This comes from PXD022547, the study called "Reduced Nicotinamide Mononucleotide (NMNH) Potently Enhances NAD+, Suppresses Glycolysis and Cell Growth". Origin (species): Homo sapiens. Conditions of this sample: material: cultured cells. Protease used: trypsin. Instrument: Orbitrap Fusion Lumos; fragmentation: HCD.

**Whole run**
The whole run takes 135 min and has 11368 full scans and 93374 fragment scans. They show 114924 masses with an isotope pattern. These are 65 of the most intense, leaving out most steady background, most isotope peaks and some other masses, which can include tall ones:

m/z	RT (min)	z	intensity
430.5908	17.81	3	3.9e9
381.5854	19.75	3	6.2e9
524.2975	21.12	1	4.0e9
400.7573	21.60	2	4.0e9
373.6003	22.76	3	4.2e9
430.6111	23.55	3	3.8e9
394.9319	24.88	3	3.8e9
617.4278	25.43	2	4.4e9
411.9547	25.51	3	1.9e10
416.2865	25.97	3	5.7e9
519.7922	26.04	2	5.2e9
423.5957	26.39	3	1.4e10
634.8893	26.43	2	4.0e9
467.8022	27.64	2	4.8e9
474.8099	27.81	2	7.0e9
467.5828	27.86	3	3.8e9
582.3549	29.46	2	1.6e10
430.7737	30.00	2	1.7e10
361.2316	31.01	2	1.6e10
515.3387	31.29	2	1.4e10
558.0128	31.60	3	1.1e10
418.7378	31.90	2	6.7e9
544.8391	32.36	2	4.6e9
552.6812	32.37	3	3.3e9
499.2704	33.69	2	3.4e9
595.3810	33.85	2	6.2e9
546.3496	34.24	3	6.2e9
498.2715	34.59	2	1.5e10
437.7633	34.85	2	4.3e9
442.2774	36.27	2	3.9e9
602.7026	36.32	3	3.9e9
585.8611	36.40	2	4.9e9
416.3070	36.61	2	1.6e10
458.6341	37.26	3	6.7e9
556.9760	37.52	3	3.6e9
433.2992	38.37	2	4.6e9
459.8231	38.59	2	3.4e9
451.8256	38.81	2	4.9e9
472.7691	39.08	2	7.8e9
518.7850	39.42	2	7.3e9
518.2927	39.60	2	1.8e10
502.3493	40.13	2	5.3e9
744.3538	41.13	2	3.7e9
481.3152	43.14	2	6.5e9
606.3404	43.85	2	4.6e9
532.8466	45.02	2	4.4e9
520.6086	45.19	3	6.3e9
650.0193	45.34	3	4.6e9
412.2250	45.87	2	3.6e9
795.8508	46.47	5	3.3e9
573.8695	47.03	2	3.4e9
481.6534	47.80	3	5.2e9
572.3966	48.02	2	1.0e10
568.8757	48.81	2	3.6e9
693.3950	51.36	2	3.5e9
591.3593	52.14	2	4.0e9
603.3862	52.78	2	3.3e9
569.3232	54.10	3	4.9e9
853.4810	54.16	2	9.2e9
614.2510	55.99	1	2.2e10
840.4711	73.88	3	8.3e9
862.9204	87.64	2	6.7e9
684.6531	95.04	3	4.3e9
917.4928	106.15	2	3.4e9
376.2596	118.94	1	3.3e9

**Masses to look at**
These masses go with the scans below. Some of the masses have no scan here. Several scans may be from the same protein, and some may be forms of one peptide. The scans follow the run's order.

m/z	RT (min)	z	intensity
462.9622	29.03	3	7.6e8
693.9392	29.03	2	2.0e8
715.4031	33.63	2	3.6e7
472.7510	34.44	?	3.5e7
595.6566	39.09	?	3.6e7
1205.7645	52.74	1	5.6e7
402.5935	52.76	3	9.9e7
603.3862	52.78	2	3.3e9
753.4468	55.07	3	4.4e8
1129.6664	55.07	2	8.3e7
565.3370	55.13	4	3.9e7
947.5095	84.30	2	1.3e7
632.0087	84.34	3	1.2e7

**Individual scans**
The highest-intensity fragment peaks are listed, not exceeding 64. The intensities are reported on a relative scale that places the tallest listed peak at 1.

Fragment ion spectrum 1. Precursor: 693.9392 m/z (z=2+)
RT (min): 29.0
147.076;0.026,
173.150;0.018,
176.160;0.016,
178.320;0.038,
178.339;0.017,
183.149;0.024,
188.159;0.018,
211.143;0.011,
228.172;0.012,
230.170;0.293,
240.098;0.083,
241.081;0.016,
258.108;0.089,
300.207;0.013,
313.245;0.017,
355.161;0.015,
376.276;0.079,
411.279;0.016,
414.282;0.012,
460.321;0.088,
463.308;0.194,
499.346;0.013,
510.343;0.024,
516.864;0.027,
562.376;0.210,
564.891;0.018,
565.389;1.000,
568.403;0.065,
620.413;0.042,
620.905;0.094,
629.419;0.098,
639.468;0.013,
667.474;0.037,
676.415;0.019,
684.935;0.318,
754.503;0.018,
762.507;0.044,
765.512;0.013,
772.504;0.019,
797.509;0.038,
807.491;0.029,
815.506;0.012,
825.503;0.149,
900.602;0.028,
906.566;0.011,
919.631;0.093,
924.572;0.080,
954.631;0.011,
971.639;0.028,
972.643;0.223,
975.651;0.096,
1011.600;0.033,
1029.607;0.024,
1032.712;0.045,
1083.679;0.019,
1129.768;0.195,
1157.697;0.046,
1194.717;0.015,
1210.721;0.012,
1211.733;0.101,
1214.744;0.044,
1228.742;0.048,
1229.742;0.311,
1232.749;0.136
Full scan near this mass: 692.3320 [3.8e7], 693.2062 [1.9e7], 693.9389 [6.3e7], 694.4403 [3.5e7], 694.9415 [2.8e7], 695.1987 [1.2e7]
Best candidate: EQPLK[TMT6plex]VSK[TMT6plex]
Certainty: confident, 99%
Ion assignments:
183.15,PL-CO internal
211.14,PL internal
230.17,tag ion
240.10,b2-H2O
241.08,b2-NH3
258.11,b2
355.16,b3
376.28,y1
460.32,y4^2+
463.31,y2
516.86,y5^2+
562.38,y3
565.39,y6^2+
568.40,PLK[TMT6plex] internal
620.41,y7-H2O^2+
620.91,y7-NH3^2+
629.42,y7^2+
667.47,PLK[TMT6plex]V internal
684.94,prec-H2O^2+
754.50,PLK[TMT6plex]VS internal
797.51,a5
807.49,b5-H2O
825.50,b5
906.57,b6-H2O
919.63,y4
924.57,b6
1011.60,b7
1032.71,y5
1129.77,y6

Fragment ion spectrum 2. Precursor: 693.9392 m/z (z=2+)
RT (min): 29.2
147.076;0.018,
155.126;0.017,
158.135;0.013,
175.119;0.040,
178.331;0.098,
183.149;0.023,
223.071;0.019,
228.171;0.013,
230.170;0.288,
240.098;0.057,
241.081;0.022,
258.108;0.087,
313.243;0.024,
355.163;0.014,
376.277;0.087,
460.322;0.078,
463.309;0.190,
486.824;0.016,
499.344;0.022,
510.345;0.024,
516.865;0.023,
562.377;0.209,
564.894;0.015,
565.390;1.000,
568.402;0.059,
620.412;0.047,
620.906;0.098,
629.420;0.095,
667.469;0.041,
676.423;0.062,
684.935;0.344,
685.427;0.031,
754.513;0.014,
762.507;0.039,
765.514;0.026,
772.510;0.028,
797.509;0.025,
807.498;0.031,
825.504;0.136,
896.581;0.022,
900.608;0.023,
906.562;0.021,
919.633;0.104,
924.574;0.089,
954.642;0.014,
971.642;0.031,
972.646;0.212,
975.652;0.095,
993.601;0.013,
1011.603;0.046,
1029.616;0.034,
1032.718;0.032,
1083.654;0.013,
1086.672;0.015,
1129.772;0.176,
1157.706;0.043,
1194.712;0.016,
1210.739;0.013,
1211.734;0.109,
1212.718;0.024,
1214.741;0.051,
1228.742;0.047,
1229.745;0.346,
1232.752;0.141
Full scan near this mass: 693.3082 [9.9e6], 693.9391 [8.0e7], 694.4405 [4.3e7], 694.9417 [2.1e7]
Same precursor as scan 1 and at about the same time. The peaks in common include that scan's y3, y4, y4^2+, y5, y5^2+, y6, y6^2+ and y7^2+.
Best candidate: EQPLK[TMT6plex]VSK[TMT6plex]
Certainty: confident, 99%
Ion assignments:
230.17,tag ion
240.10,b2-H2O
241.08,b2-NH3
258.11,b2
355.16,b3
376.28,y1
460.32,y4^2+
463.31,y2
516.87,y5^2+
562.38,y3
565.39,y6^2+
568.40,PLK[TMT6plex] internal
620.41,y7-H2O^2+
620.91,y7-NH3^2+
629.42,y7^2+
667.47,PLK[TMT6plex]V internal
684.94,prec-H2O^2+
685.43,prec-NH3^2+
797.51,a5
807.50,b5-H2O
825.50,b5
896.58,a6
906.56,b6-H2O
919.63,y4
924.57,b6
993.60,b7-H2O
1011.60,b7
1032.72,y5
1129.77,y6

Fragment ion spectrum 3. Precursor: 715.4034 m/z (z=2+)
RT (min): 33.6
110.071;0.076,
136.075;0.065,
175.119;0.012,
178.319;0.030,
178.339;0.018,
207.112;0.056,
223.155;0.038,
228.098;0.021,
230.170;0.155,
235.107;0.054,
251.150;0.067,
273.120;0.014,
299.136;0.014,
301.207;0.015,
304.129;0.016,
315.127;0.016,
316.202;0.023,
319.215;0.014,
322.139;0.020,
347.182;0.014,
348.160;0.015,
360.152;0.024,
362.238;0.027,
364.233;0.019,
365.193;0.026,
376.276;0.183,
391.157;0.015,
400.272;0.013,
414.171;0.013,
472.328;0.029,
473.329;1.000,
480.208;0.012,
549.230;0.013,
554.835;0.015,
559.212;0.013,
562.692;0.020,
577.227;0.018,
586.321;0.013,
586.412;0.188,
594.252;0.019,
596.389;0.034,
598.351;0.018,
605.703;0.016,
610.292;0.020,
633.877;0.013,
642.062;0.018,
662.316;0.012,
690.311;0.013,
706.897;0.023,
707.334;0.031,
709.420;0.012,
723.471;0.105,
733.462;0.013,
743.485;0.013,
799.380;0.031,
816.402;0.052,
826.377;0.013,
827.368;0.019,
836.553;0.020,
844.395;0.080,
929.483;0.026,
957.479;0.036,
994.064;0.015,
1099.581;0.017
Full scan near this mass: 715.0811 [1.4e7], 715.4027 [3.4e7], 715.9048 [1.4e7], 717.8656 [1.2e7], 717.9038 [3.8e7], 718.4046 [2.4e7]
Best candidate: YASSANLHLPK[TMT6plex]
Certainty: confident, 99%
Ion assignments:
110.07,immonium H
136.08,immonium Y
207.11,a2
223.16,LH-CO internal
230.17,tag ion
235.11,b2
251.15,LH internal
273.12,SAN internal
304.13,b3-H2O
322.14,b3
360.15,SSAN internal
364.23,LHL internal
365.19,NLH internal
376.28,y1
391.16,b4-H2O
473.33,y2
480.21,b5
554.84,y8^2+
577.23,b6-NH3
586.41,y3
594.25,b6
598.35,y9^2+
633.88,y10^2+
690.31,b7-NH3
707.33,b7
723.47,y4
816.40,a8
826.38,b8-H2O
827.37,b8-NH3
836.55,y5
844.40,b8
929.48,a9
957.48,b9

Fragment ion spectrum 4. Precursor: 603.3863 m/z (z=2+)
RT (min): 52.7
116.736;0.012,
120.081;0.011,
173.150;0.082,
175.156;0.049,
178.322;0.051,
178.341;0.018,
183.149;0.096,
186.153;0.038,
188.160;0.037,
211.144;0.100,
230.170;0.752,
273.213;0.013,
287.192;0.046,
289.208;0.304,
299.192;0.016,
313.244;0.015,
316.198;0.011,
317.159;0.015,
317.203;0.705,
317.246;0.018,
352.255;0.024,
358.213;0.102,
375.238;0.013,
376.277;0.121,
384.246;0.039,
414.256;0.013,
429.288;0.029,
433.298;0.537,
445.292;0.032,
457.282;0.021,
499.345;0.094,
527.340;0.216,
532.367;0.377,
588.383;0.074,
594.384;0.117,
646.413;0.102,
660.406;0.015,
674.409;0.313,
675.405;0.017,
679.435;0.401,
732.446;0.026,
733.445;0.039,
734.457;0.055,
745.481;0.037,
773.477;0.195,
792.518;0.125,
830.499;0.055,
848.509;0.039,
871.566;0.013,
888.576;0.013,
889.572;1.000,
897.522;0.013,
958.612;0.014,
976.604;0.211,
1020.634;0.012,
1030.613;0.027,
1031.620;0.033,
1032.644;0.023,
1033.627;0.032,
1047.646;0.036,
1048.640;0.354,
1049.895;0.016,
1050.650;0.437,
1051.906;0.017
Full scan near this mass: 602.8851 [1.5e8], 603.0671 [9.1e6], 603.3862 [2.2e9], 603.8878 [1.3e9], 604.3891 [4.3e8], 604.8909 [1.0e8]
Best candidate: [TMT6plex]-SPLFVGK[TMT6plex]
Certainty: confident, 99%
Ion assignments:
120.08,immonium F
183.15,PL-CO internal
211.14,PL internal
230.17,tag ion
289.21,a1
317.20,b1
358.21,PLF internal
376.28,y1
414.26,b2
433.30,y2
445.29,y6^2+
457.28,PLFV internal
499.35,a3
527.34,b3
532.37,y3
594.38,prec-H2O^2+
646.41,a4
674.41,b4
679.44,y4
745.48,a5
773.48,b5
792.52,y5
830.50,b6
889.57,y6

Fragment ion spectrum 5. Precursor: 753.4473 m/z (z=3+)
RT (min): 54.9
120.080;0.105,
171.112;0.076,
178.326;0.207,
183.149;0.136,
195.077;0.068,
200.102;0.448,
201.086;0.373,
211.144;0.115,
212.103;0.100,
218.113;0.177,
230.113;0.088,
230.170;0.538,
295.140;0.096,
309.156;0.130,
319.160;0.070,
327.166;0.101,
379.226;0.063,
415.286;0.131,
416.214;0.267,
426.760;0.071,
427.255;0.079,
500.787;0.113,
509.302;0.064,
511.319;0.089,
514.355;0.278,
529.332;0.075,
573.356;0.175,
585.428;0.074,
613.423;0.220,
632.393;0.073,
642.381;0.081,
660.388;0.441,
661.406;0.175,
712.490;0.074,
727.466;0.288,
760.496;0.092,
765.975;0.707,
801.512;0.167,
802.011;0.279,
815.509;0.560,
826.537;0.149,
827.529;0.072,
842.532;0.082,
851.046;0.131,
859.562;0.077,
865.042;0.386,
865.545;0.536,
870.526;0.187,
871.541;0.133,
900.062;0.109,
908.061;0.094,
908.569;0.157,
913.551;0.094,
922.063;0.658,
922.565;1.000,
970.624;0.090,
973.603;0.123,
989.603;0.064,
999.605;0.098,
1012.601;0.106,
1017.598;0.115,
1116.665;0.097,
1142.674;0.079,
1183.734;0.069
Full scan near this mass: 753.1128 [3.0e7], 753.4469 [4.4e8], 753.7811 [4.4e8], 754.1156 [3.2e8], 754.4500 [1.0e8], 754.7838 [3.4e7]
Best candidate: NTK[TMT6plex]SPLFVGK[TMT6plex]VVNPTQA
Certainty: confident, 99%
Ion assignments:
120.08,immonium F
183.15,PL-CO internal
200.10,y2-H2O
201.09,y2-NH3
211.14,PL internal
212.10,NP internal
218.11,y2
230.11,TQ internal
230.17,tag ion
309.16,PTQ-H2O internal
319.16,y3
327.17,PTQ internal
379.23,b5^2+
415.29,GK[TMT6plex] internal
416.21,y4
426.76,b6-H2O^2+
427.26,b6-NH3^2+
500.79,b7-NH3^2+
509.30,b7^2+
514.36,VGK[TMT6plex] internal
573.36,b3
613.42,VGK[TMT6plex]V internal
632.39,a4
642.38,b4-H2O
660.39,b4
765.98,b10^2+
815.51,b11^2+
842.53,a6
865.04,b12^2+
865.55,b12^2+ 13C
870.53,b6
913.55,b13-NH3^2+
922.06,b13^2+
922.57,b13^2+ 13C
989.60,a7
1012.60,b15-NH3^2+
1017.60,b7
1116.67,b8
1142.67,y9

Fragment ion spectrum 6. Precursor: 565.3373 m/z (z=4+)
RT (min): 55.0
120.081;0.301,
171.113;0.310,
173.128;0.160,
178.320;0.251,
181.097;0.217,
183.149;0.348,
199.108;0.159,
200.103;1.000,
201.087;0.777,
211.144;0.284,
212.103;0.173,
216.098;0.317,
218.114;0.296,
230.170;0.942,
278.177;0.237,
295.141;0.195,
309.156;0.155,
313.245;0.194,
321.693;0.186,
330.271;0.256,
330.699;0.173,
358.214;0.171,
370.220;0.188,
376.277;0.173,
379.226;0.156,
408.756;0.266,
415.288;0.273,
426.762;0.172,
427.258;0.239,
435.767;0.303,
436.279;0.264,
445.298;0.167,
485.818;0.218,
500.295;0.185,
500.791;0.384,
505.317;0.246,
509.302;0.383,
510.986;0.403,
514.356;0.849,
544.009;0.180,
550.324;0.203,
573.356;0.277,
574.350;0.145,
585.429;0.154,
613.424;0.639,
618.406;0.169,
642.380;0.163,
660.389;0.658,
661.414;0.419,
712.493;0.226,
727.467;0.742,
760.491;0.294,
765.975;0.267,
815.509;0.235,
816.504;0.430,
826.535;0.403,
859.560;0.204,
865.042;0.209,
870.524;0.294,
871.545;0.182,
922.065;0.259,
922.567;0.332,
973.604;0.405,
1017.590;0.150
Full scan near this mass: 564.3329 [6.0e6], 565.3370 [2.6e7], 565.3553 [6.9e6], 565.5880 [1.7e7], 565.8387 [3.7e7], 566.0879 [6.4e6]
Same neutral mass as scan 5, in a different charge state and at about the same time. The peaks in common include scan 5's b6, b7, b7^2+, b10^2+, b11^2+, b12^2+, b13^2+ and y2.
Best candidate: NTK[TMT6plex]SPLFVGK[TMT6plex]VVNPTQA
Certainty: confident, 99%
Ion assignments:
120.08,immonium F
200.10,y2-H2O
201.09,y2-NH3
216.10,b2
218.11,y2
230.17,tag ion
278.18,b3-H2O^2+
321.69,b4-H2O^2+
330.70,b4^2+
358.21,PLF internal
370.22,b5-H2O^2+
379.23,b5^2+
426.76,b6-H2O^2+
427.26,b6-NH3^2+
435.77,b6^2+
500.30,b7-H2O^2+
500.79,b7-NH3^2+
509.30,b7^2+
510.99,b10^3+
514.36,VGK[TMT6plex] internal
544.01,b11^3+
550.32,b8-NH3^2+
573.36,b3
613.42,VGK[TMT6plex]V internal
642.38,b4-H2O
660.39,b4
765.98,b10^2+
815.51,b11^2+
865.04,b12^2+
870.52,b6
922.07,b13^2+
922.57,b13^2+ 13C
1017.59,b7

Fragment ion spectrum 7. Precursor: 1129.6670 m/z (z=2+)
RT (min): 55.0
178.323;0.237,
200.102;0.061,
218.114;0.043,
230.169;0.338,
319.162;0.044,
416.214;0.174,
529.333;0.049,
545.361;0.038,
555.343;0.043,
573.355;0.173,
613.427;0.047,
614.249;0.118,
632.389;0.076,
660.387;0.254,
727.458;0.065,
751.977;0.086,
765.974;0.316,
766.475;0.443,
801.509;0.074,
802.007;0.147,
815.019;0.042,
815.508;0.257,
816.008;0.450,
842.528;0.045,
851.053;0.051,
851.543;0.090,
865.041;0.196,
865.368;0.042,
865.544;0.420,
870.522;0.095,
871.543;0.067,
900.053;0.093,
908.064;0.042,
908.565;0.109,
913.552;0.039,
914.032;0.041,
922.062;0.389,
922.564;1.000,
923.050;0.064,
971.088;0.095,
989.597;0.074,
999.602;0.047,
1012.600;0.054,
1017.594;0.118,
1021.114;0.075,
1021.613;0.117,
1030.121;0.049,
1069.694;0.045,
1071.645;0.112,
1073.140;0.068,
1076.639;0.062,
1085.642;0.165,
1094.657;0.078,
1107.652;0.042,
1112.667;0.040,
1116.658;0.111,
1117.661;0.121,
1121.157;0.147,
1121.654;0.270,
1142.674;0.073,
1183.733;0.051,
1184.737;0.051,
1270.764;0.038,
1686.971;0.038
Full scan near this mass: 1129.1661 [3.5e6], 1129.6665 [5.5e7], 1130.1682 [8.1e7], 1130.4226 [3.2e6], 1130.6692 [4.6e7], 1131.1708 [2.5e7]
The same neutral mass as scan 5, in a different charge state and at about the same time. Shared peaks include scan 5's b10^2+, b11^2+, b12^2+, b13^2+, y2, y3, y4 and y9.
Best candidate: NTK[TMT6plex]SPLFVGK[TMT6plex]VVNPTQA
Certainty: confident, 99%
Ion assignments:
200.10,y2-H2O
218.11,y2
230.17,tag ion
319.16,y3
416.21,y4
545.36,a3
555.34,b3-H2O
573.36,b3
613.43,VGK[TMT6plex]V internal
632.39,a4
660.39,b4
765.97,b10^2+
766.48,b10^2+ 13C
815.51,b11^2+
816.01,b11^2+ 13C
842.53,a6
865.04,b12^2+
870.52,b6
913.55,b13-NH3^2+
922.06,b13^2+
989.60,a7
1012.60,b15-NH3^2+
1017.59,b7
1021.11,b15^2+
1021.61,b15^2+ 13C
1076.64,b16-NH3^2+
1085.64,y8
1116.66,b8
1117.66,b8 13C
1121.16,prec-NH3^2+
1121.65,prec-NH3^2+ 13C
1142.67,y9

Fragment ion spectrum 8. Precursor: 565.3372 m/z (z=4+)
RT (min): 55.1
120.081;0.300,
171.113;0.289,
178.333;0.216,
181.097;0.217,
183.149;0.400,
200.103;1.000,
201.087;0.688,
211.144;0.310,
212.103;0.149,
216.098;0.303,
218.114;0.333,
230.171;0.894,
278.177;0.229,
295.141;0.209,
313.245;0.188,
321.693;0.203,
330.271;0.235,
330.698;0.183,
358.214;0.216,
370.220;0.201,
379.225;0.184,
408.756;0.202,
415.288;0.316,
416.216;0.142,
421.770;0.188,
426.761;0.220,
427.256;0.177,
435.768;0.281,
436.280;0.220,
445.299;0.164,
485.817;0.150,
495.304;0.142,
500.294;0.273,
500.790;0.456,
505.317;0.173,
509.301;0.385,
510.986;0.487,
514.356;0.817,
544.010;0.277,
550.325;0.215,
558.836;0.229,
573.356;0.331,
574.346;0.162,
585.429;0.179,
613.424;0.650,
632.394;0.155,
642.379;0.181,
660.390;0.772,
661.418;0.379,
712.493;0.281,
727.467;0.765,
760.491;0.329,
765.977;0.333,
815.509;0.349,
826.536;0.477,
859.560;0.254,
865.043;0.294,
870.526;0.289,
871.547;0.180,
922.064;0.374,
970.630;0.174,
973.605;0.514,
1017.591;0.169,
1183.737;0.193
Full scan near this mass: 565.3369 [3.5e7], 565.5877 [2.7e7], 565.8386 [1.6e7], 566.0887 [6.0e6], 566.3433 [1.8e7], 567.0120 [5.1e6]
Same neutral mass as scan 7, at another charge and at about the same time. Shared peaks include scan 7's b6, b7, b10^2+, b11^2+, b12^2+, b13^2+, y2 and y4.
Best candidate: NTK[TMT6plex]SPLFVGK[TMT6plex]VVNPTQA
Certainty: confident, 99%
Ion assignments:
120.08,immonium F
183.15,PL-CO internal
200.10,y2-H2O
201.09,y2-NH3
211.14,PL internal
212.10,NP internal
216.10,b2
218.11,y2
230.17,tag ion
278.18,b3-H2O^2+
321.69,b4-H2O^2+
330.70,b4^2+
358.21,PLF internal
370.22,b5-H2O^2+
379.23,b5^2+
415.29,GK[TMT6plex] internal
416.22,y4
426.76,b6-H2O^2+
427.26,b6-NH3^2+
435.77,b6^2+
445.30,K[TMT6plex]S internal
500.29,b7-H2O^2+
500.79,b7-NH3^2+
509.30,b7^2+
510.99,b10^3+
514.36,VGK[TMT6plex] internal
544.01,b11^3+
550.33,b8-NH3^2+
558.84,b8^2+
573.36,b3
613.42,VGK[TMT6plex]V internal
632.39,a4
642.38,b4-H2O
660.39,b4
765.98,b10^2+
815.51,b11^2+
865.04,b12^2+
870.53,b6
922.06,b13^2+
1017.59,b7

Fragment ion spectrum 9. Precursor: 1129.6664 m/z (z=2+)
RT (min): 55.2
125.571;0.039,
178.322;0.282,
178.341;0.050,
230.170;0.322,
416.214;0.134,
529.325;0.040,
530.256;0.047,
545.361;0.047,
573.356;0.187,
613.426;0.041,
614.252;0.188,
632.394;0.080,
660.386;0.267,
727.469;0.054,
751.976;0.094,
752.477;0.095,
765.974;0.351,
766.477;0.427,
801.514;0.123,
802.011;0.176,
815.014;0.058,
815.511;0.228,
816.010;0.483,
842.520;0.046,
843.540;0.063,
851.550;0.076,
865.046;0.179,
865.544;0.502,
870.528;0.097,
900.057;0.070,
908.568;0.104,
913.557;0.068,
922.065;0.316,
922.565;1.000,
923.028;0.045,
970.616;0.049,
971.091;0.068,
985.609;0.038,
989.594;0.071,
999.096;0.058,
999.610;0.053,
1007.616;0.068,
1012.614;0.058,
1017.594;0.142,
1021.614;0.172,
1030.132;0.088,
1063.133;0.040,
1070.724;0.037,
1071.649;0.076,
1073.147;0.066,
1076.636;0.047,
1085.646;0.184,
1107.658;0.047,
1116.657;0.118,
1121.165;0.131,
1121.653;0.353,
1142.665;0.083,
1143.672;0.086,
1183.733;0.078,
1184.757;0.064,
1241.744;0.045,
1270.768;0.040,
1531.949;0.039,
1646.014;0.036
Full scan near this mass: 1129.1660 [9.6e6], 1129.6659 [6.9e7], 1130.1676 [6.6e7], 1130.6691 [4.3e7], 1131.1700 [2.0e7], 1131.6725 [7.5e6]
The same precursor as scan 7 and at about the same time. Recurring here: that scan's b8, b10^2+, b11^2+, b12^2+, b13^2+, y4, y8 and y9.
Best candidate: NTK[TMT6plex]SPLFVGK[TMT6plex]VVNPTQA
Certainty: confident, 99%
Ion assignments:
230.17,tag ion
416.21,y4
530.26,y5
545.36,a3
573.36,b3
613.43,VGK[TMT6plex]V internal
632.39,a4
660.39,b4
765.97,b10^2+
766.48,b10^2+ 13C
815.51,b11^2+
865.05,b12^2+
870.53,b6
913.56,b13-NH3^2+
922.07,b13^2+
989.59,a7
1012.61,b15-NH3^2+
1017.59,b7
1076.64,b16-NH3^2+
1085.65,y8
1116.66,b8
1121.17,prec-NH3^2+
1142.67,y9
1143.67,y9 13C
1241.74,y10

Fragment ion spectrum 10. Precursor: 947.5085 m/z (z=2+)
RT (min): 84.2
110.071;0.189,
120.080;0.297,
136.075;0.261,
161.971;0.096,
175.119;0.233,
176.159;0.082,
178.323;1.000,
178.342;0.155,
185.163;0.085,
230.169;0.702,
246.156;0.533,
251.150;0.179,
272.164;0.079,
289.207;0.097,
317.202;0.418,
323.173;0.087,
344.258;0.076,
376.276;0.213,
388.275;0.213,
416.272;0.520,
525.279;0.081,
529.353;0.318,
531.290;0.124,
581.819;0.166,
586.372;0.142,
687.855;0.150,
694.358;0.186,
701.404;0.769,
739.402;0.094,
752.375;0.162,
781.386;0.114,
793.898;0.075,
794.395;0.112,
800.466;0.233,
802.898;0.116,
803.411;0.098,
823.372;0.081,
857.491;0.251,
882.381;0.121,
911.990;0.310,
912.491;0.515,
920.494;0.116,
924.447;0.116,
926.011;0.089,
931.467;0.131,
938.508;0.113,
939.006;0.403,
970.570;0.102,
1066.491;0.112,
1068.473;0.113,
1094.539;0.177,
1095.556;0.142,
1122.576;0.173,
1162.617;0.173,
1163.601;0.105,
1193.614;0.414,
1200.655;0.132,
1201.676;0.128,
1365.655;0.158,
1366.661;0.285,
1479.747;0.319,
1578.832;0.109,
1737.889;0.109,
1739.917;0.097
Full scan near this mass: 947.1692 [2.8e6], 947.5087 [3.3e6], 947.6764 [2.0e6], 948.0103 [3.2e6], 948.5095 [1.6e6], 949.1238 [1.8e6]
Best candidate: [TMT6plex]-SVLGDVGITEVFSDRA
Certainty: confident, 99%
Ion assignments:
120.08,immonium F
230.17,tag ion
246.16,y2
289.21,a1
317.20,b1
388.28,a2
416.27,b2
529.35,b3
586.37,b4
694.36,y6
701.40,b5
800.47,b6
857.49,b7
924.45,y8
938.51,prec-H2O^2+
939.01,prec-NH3^2+
970.57,b8
1094.54,y10
1193.61,y11
1200.66,b10
1365.66,y13

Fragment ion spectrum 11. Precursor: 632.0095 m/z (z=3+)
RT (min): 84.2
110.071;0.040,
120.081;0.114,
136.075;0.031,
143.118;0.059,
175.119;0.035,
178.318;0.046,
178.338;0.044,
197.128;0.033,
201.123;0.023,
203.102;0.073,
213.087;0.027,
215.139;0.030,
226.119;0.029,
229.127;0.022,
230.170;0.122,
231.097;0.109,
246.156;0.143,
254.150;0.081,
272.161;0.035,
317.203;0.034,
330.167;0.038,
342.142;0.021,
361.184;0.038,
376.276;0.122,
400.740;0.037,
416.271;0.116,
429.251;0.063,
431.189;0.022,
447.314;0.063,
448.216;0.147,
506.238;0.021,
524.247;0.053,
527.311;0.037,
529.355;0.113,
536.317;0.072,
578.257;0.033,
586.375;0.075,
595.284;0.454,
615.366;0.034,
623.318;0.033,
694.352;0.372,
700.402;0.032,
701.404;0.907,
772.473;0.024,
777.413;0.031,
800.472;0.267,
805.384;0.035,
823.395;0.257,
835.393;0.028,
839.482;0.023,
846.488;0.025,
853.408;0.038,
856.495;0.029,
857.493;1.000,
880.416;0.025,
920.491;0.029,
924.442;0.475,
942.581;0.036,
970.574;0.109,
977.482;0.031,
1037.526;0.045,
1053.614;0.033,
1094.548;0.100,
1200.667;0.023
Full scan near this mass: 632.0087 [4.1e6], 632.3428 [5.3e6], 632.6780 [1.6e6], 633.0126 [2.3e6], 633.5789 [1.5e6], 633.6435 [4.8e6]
The same neutral mass as scan 10, at another charge and at about the same time. Recurring here: that scan's b6, b7, b8, b10, y2, y6, y8 and y10.
Best candidate: [TMT6plex]-SVLGDVGITEVFSDRA
Certainty: confident, 99%
Ion assignments:
120.08,immonium F
197.13,IT-H2O internal
203.10,TE-CO internal
213.09,TE-H2O internal
215.14,IT internal
229.13,y2-NH3
230.17,tag ion
231.10,TE internal
246.16,y2
254.15,GIT-H2O internal
272.16,GIT internal
317.20,b1
330.17,TEV internal
361.18,y3
416.27,b2
431.19,y4-NH3
448.22,y4
506.24,FSDR internal
529.36,b3
578.26,y5-NH3
586.38,b4
595.28,y5
694.35,y6
701.40,b5
772.47,a6
800.47,b6
805.38,y7-H2O
823.40,y7
839.48,b7-H2O
857.49,b7
924.44,y8
942.58,a8
970.57,b8
1037.53,y9
1053.61,b9-H2O
1094.55,y10
1200.67,b10

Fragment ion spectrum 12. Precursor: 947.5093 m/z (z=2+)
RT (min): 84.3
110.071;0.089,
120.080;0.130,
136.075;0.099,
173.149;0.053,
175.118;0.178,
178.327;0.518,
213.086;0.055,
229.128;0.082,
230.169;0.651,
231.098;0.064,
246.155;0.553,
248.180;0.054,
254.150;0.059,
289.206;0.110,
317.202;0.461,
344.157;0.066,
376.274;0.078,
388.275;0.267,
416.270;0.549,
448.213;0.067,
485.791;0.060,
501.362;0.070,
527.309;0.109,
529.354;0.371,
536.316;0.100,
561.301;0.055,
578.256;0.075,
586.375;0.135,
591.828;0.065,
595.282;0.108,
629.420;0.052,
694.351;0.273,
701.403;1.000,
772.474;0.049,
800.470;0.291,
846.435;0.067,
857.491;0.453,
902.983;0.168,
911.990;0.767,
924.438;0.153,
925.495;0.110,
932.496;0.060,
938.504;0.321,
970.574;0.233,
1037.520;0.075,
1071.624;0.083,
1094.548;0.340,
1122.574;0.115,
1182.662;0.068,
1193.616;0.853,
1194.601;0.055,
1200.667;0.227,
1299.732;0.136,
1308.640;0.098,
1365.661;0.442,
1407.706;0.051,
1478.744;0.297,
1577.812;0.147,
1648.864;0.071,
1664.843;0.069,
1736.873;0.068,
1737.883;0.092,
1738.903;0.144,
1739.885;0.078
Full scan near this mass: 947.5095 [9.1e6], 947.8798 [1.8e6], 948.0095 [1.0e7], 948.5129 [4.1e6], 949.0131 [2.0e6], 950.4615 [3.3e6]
The same precursor as scan 10 and at about the same time. Recurring here: scan 10's b8, b10, y2, y6, y8, y10, y11 and y13.
Best candidate: [TMT6plex]-SVLGDVGITEVFSDRA
Certainty: confident, 99%
Ion assignments:
120.08,immonium F
213.09,TE-H2O internal
229.13,y2-NH3
230.17,tag ion
231.10,TE internal
246.16,y2
289.21,a1
317.20,b1
344.16,y3-NH3
388.28,a2
416.27,b2
448.21,y4
501.36,a3
529.35,b3
578.26,y5-NH3
586.38,b4
595.28,y5
694.35,y6
701.40,b5
772.47,a6
800.47,b6
857.49,b7
902.98,b15^2+
924.44,y8
938.50,prec-H2O^2+
970.57,b8
1037.52,y9
1071.62,b9
1094.55,y10
1182.66,b10-H2O
1193.62,y11
1200.67,b10
1299.73,b11
1308.64,y12
1365.66,y13
1478.74,y14
1577.81,y15
1648.86,b14

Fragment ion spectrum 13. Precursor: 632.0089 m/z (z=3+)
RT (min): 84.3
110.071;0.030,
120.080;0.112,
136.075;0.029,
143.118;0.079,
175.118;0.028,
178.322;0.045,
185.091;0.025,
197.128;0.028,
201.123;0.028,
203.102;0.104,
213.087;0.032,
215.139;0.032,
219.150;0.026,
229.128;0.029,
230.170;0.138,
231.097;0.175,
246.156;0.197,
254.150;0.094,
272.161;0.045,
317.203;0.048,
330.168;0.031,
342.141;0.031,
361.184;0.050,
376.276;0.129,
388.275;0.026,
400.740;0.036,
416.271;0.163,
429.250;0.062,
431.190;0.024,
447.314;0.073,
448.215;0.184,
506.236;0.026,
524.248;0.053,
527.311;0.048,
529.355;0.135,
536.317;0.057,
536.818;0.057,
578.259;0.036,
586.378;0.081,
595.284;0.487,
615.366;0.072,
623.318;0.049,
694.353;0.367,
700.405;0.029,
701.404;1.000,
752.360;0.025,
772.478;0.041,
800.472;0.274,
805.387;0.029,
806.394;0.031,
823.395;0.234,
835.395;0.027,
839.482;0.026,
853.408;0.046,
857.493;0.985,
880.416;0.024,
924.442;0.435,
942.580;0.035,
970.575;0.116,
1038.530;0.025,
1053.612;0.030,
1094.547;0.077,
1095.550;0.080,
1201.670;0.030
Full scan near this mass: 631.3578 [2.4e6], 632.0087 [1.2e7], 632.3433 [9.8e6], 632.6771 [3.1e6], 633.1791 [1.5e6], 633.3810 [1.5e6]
The same neutral mass as scan 12, in a different charge state and at about the same time. Shared peaks include scan 12's b7, b8, y2, y4, y5, y6, y8 and y10.
Best candidate: [TMT6plex]-SVLGDVGITEVFSDRA
Certainty: confident, 99%
Ion assignments:
120.08,immonium F
197.13,IT-H2O internal
203.10,TE-CO internal
213.09,TE-H2O internal
215.14,IT internal
229.13,y2-NH3
230.17,tag ion
231.10,TE internal
246.16,y2
254.15,GIT-H2O internal
272.16,GIT internal
317.20,b1
330.17,TEV internal
361.18,y3
388.28,a2
416.27,b2
431.19,y4-NH3
448.22,y4
506.24,FSDR internal
529.36,b3
578.26,y5-NH3
586.38,b4
595.28,y5
694.35,y6
701.40,b5
772.48,a6
800.47,b6
805.39,y7-H2O
823.40,y7
839.48,b7-H2O
857.49,b7
924.44,y8
942.58,a8
970.58,b8
1053.61,b9-H2O
1094.55,y10
1095.55,y10 13C

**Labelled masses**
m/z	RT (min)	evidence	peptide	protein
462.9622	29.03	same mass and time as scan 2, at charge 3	EQPLK[TMT6plex]VSK[TMT6plex]	SERPINA1 of Bos taurus, a contaminant
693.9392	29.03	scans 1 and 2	EQPLK[TMT6plex]VSK[TMT6plex]	SERPINA1 of Bos taurus, a contaminant
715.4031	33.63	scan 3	YASSANLHLPK[TMT6plex]	SERPINA1 of Bos taurus, a contaminant
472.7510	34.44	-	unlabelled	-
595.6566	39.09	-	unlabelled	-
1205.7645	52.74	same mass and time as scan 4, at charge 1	[TMT6plex]-SPLFVGK[TMT6plex]	SERPINA1 of Bos taurus, a contaminant
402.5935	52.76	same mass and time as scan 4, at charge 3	[TMT6plex]-SPLFVGK[TMT6plex]	SERPINA1 of Bos taurus, a contaminant
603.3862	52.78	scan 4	[TMT6plex]-SPLFVGK[TMT6plex]	SERPINA1 of Bos taurus, a contaminant
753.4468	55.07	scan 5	NTK[TMT6plex]SPLFVGK[TMT6plex]VVNPTQA	SERPINA1 of Bos taurus, a contaminant
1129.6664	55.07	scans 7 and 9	NTK[TMT6plex]SPLFVGK[TMT6plex]VVNPTQA	SERPINA1 of Bos taurus, a contaminant
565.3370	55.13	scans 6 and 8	NTK[TMT6plex]SPLFVGK[TMT6plex]VVNPTQA	SERPINA1 of Bos taurus, a contaminant
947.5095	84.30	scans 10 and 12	[TMT6plex]-SVLGDVGITEVFSDRA	SERPINA1 of Bos taurus, a contaminant
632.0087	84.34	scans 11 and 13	[TMT6plex]-SVLGDVGITEVFSDRA	SERPINA1 of Bos taurus, a contaminant

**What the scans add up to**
- Scans 1, 2, 3, 4, 5, 6, 7, 8, 9, 10, 11, 12 and 13: 5 peptides of Alpha-1-antiproteinase (SERPINA1, P34955, Bos taurus), a common contaminant. These scans cover residues 302-312, 323-338, 346-353 and 400-416 of its 416 residues.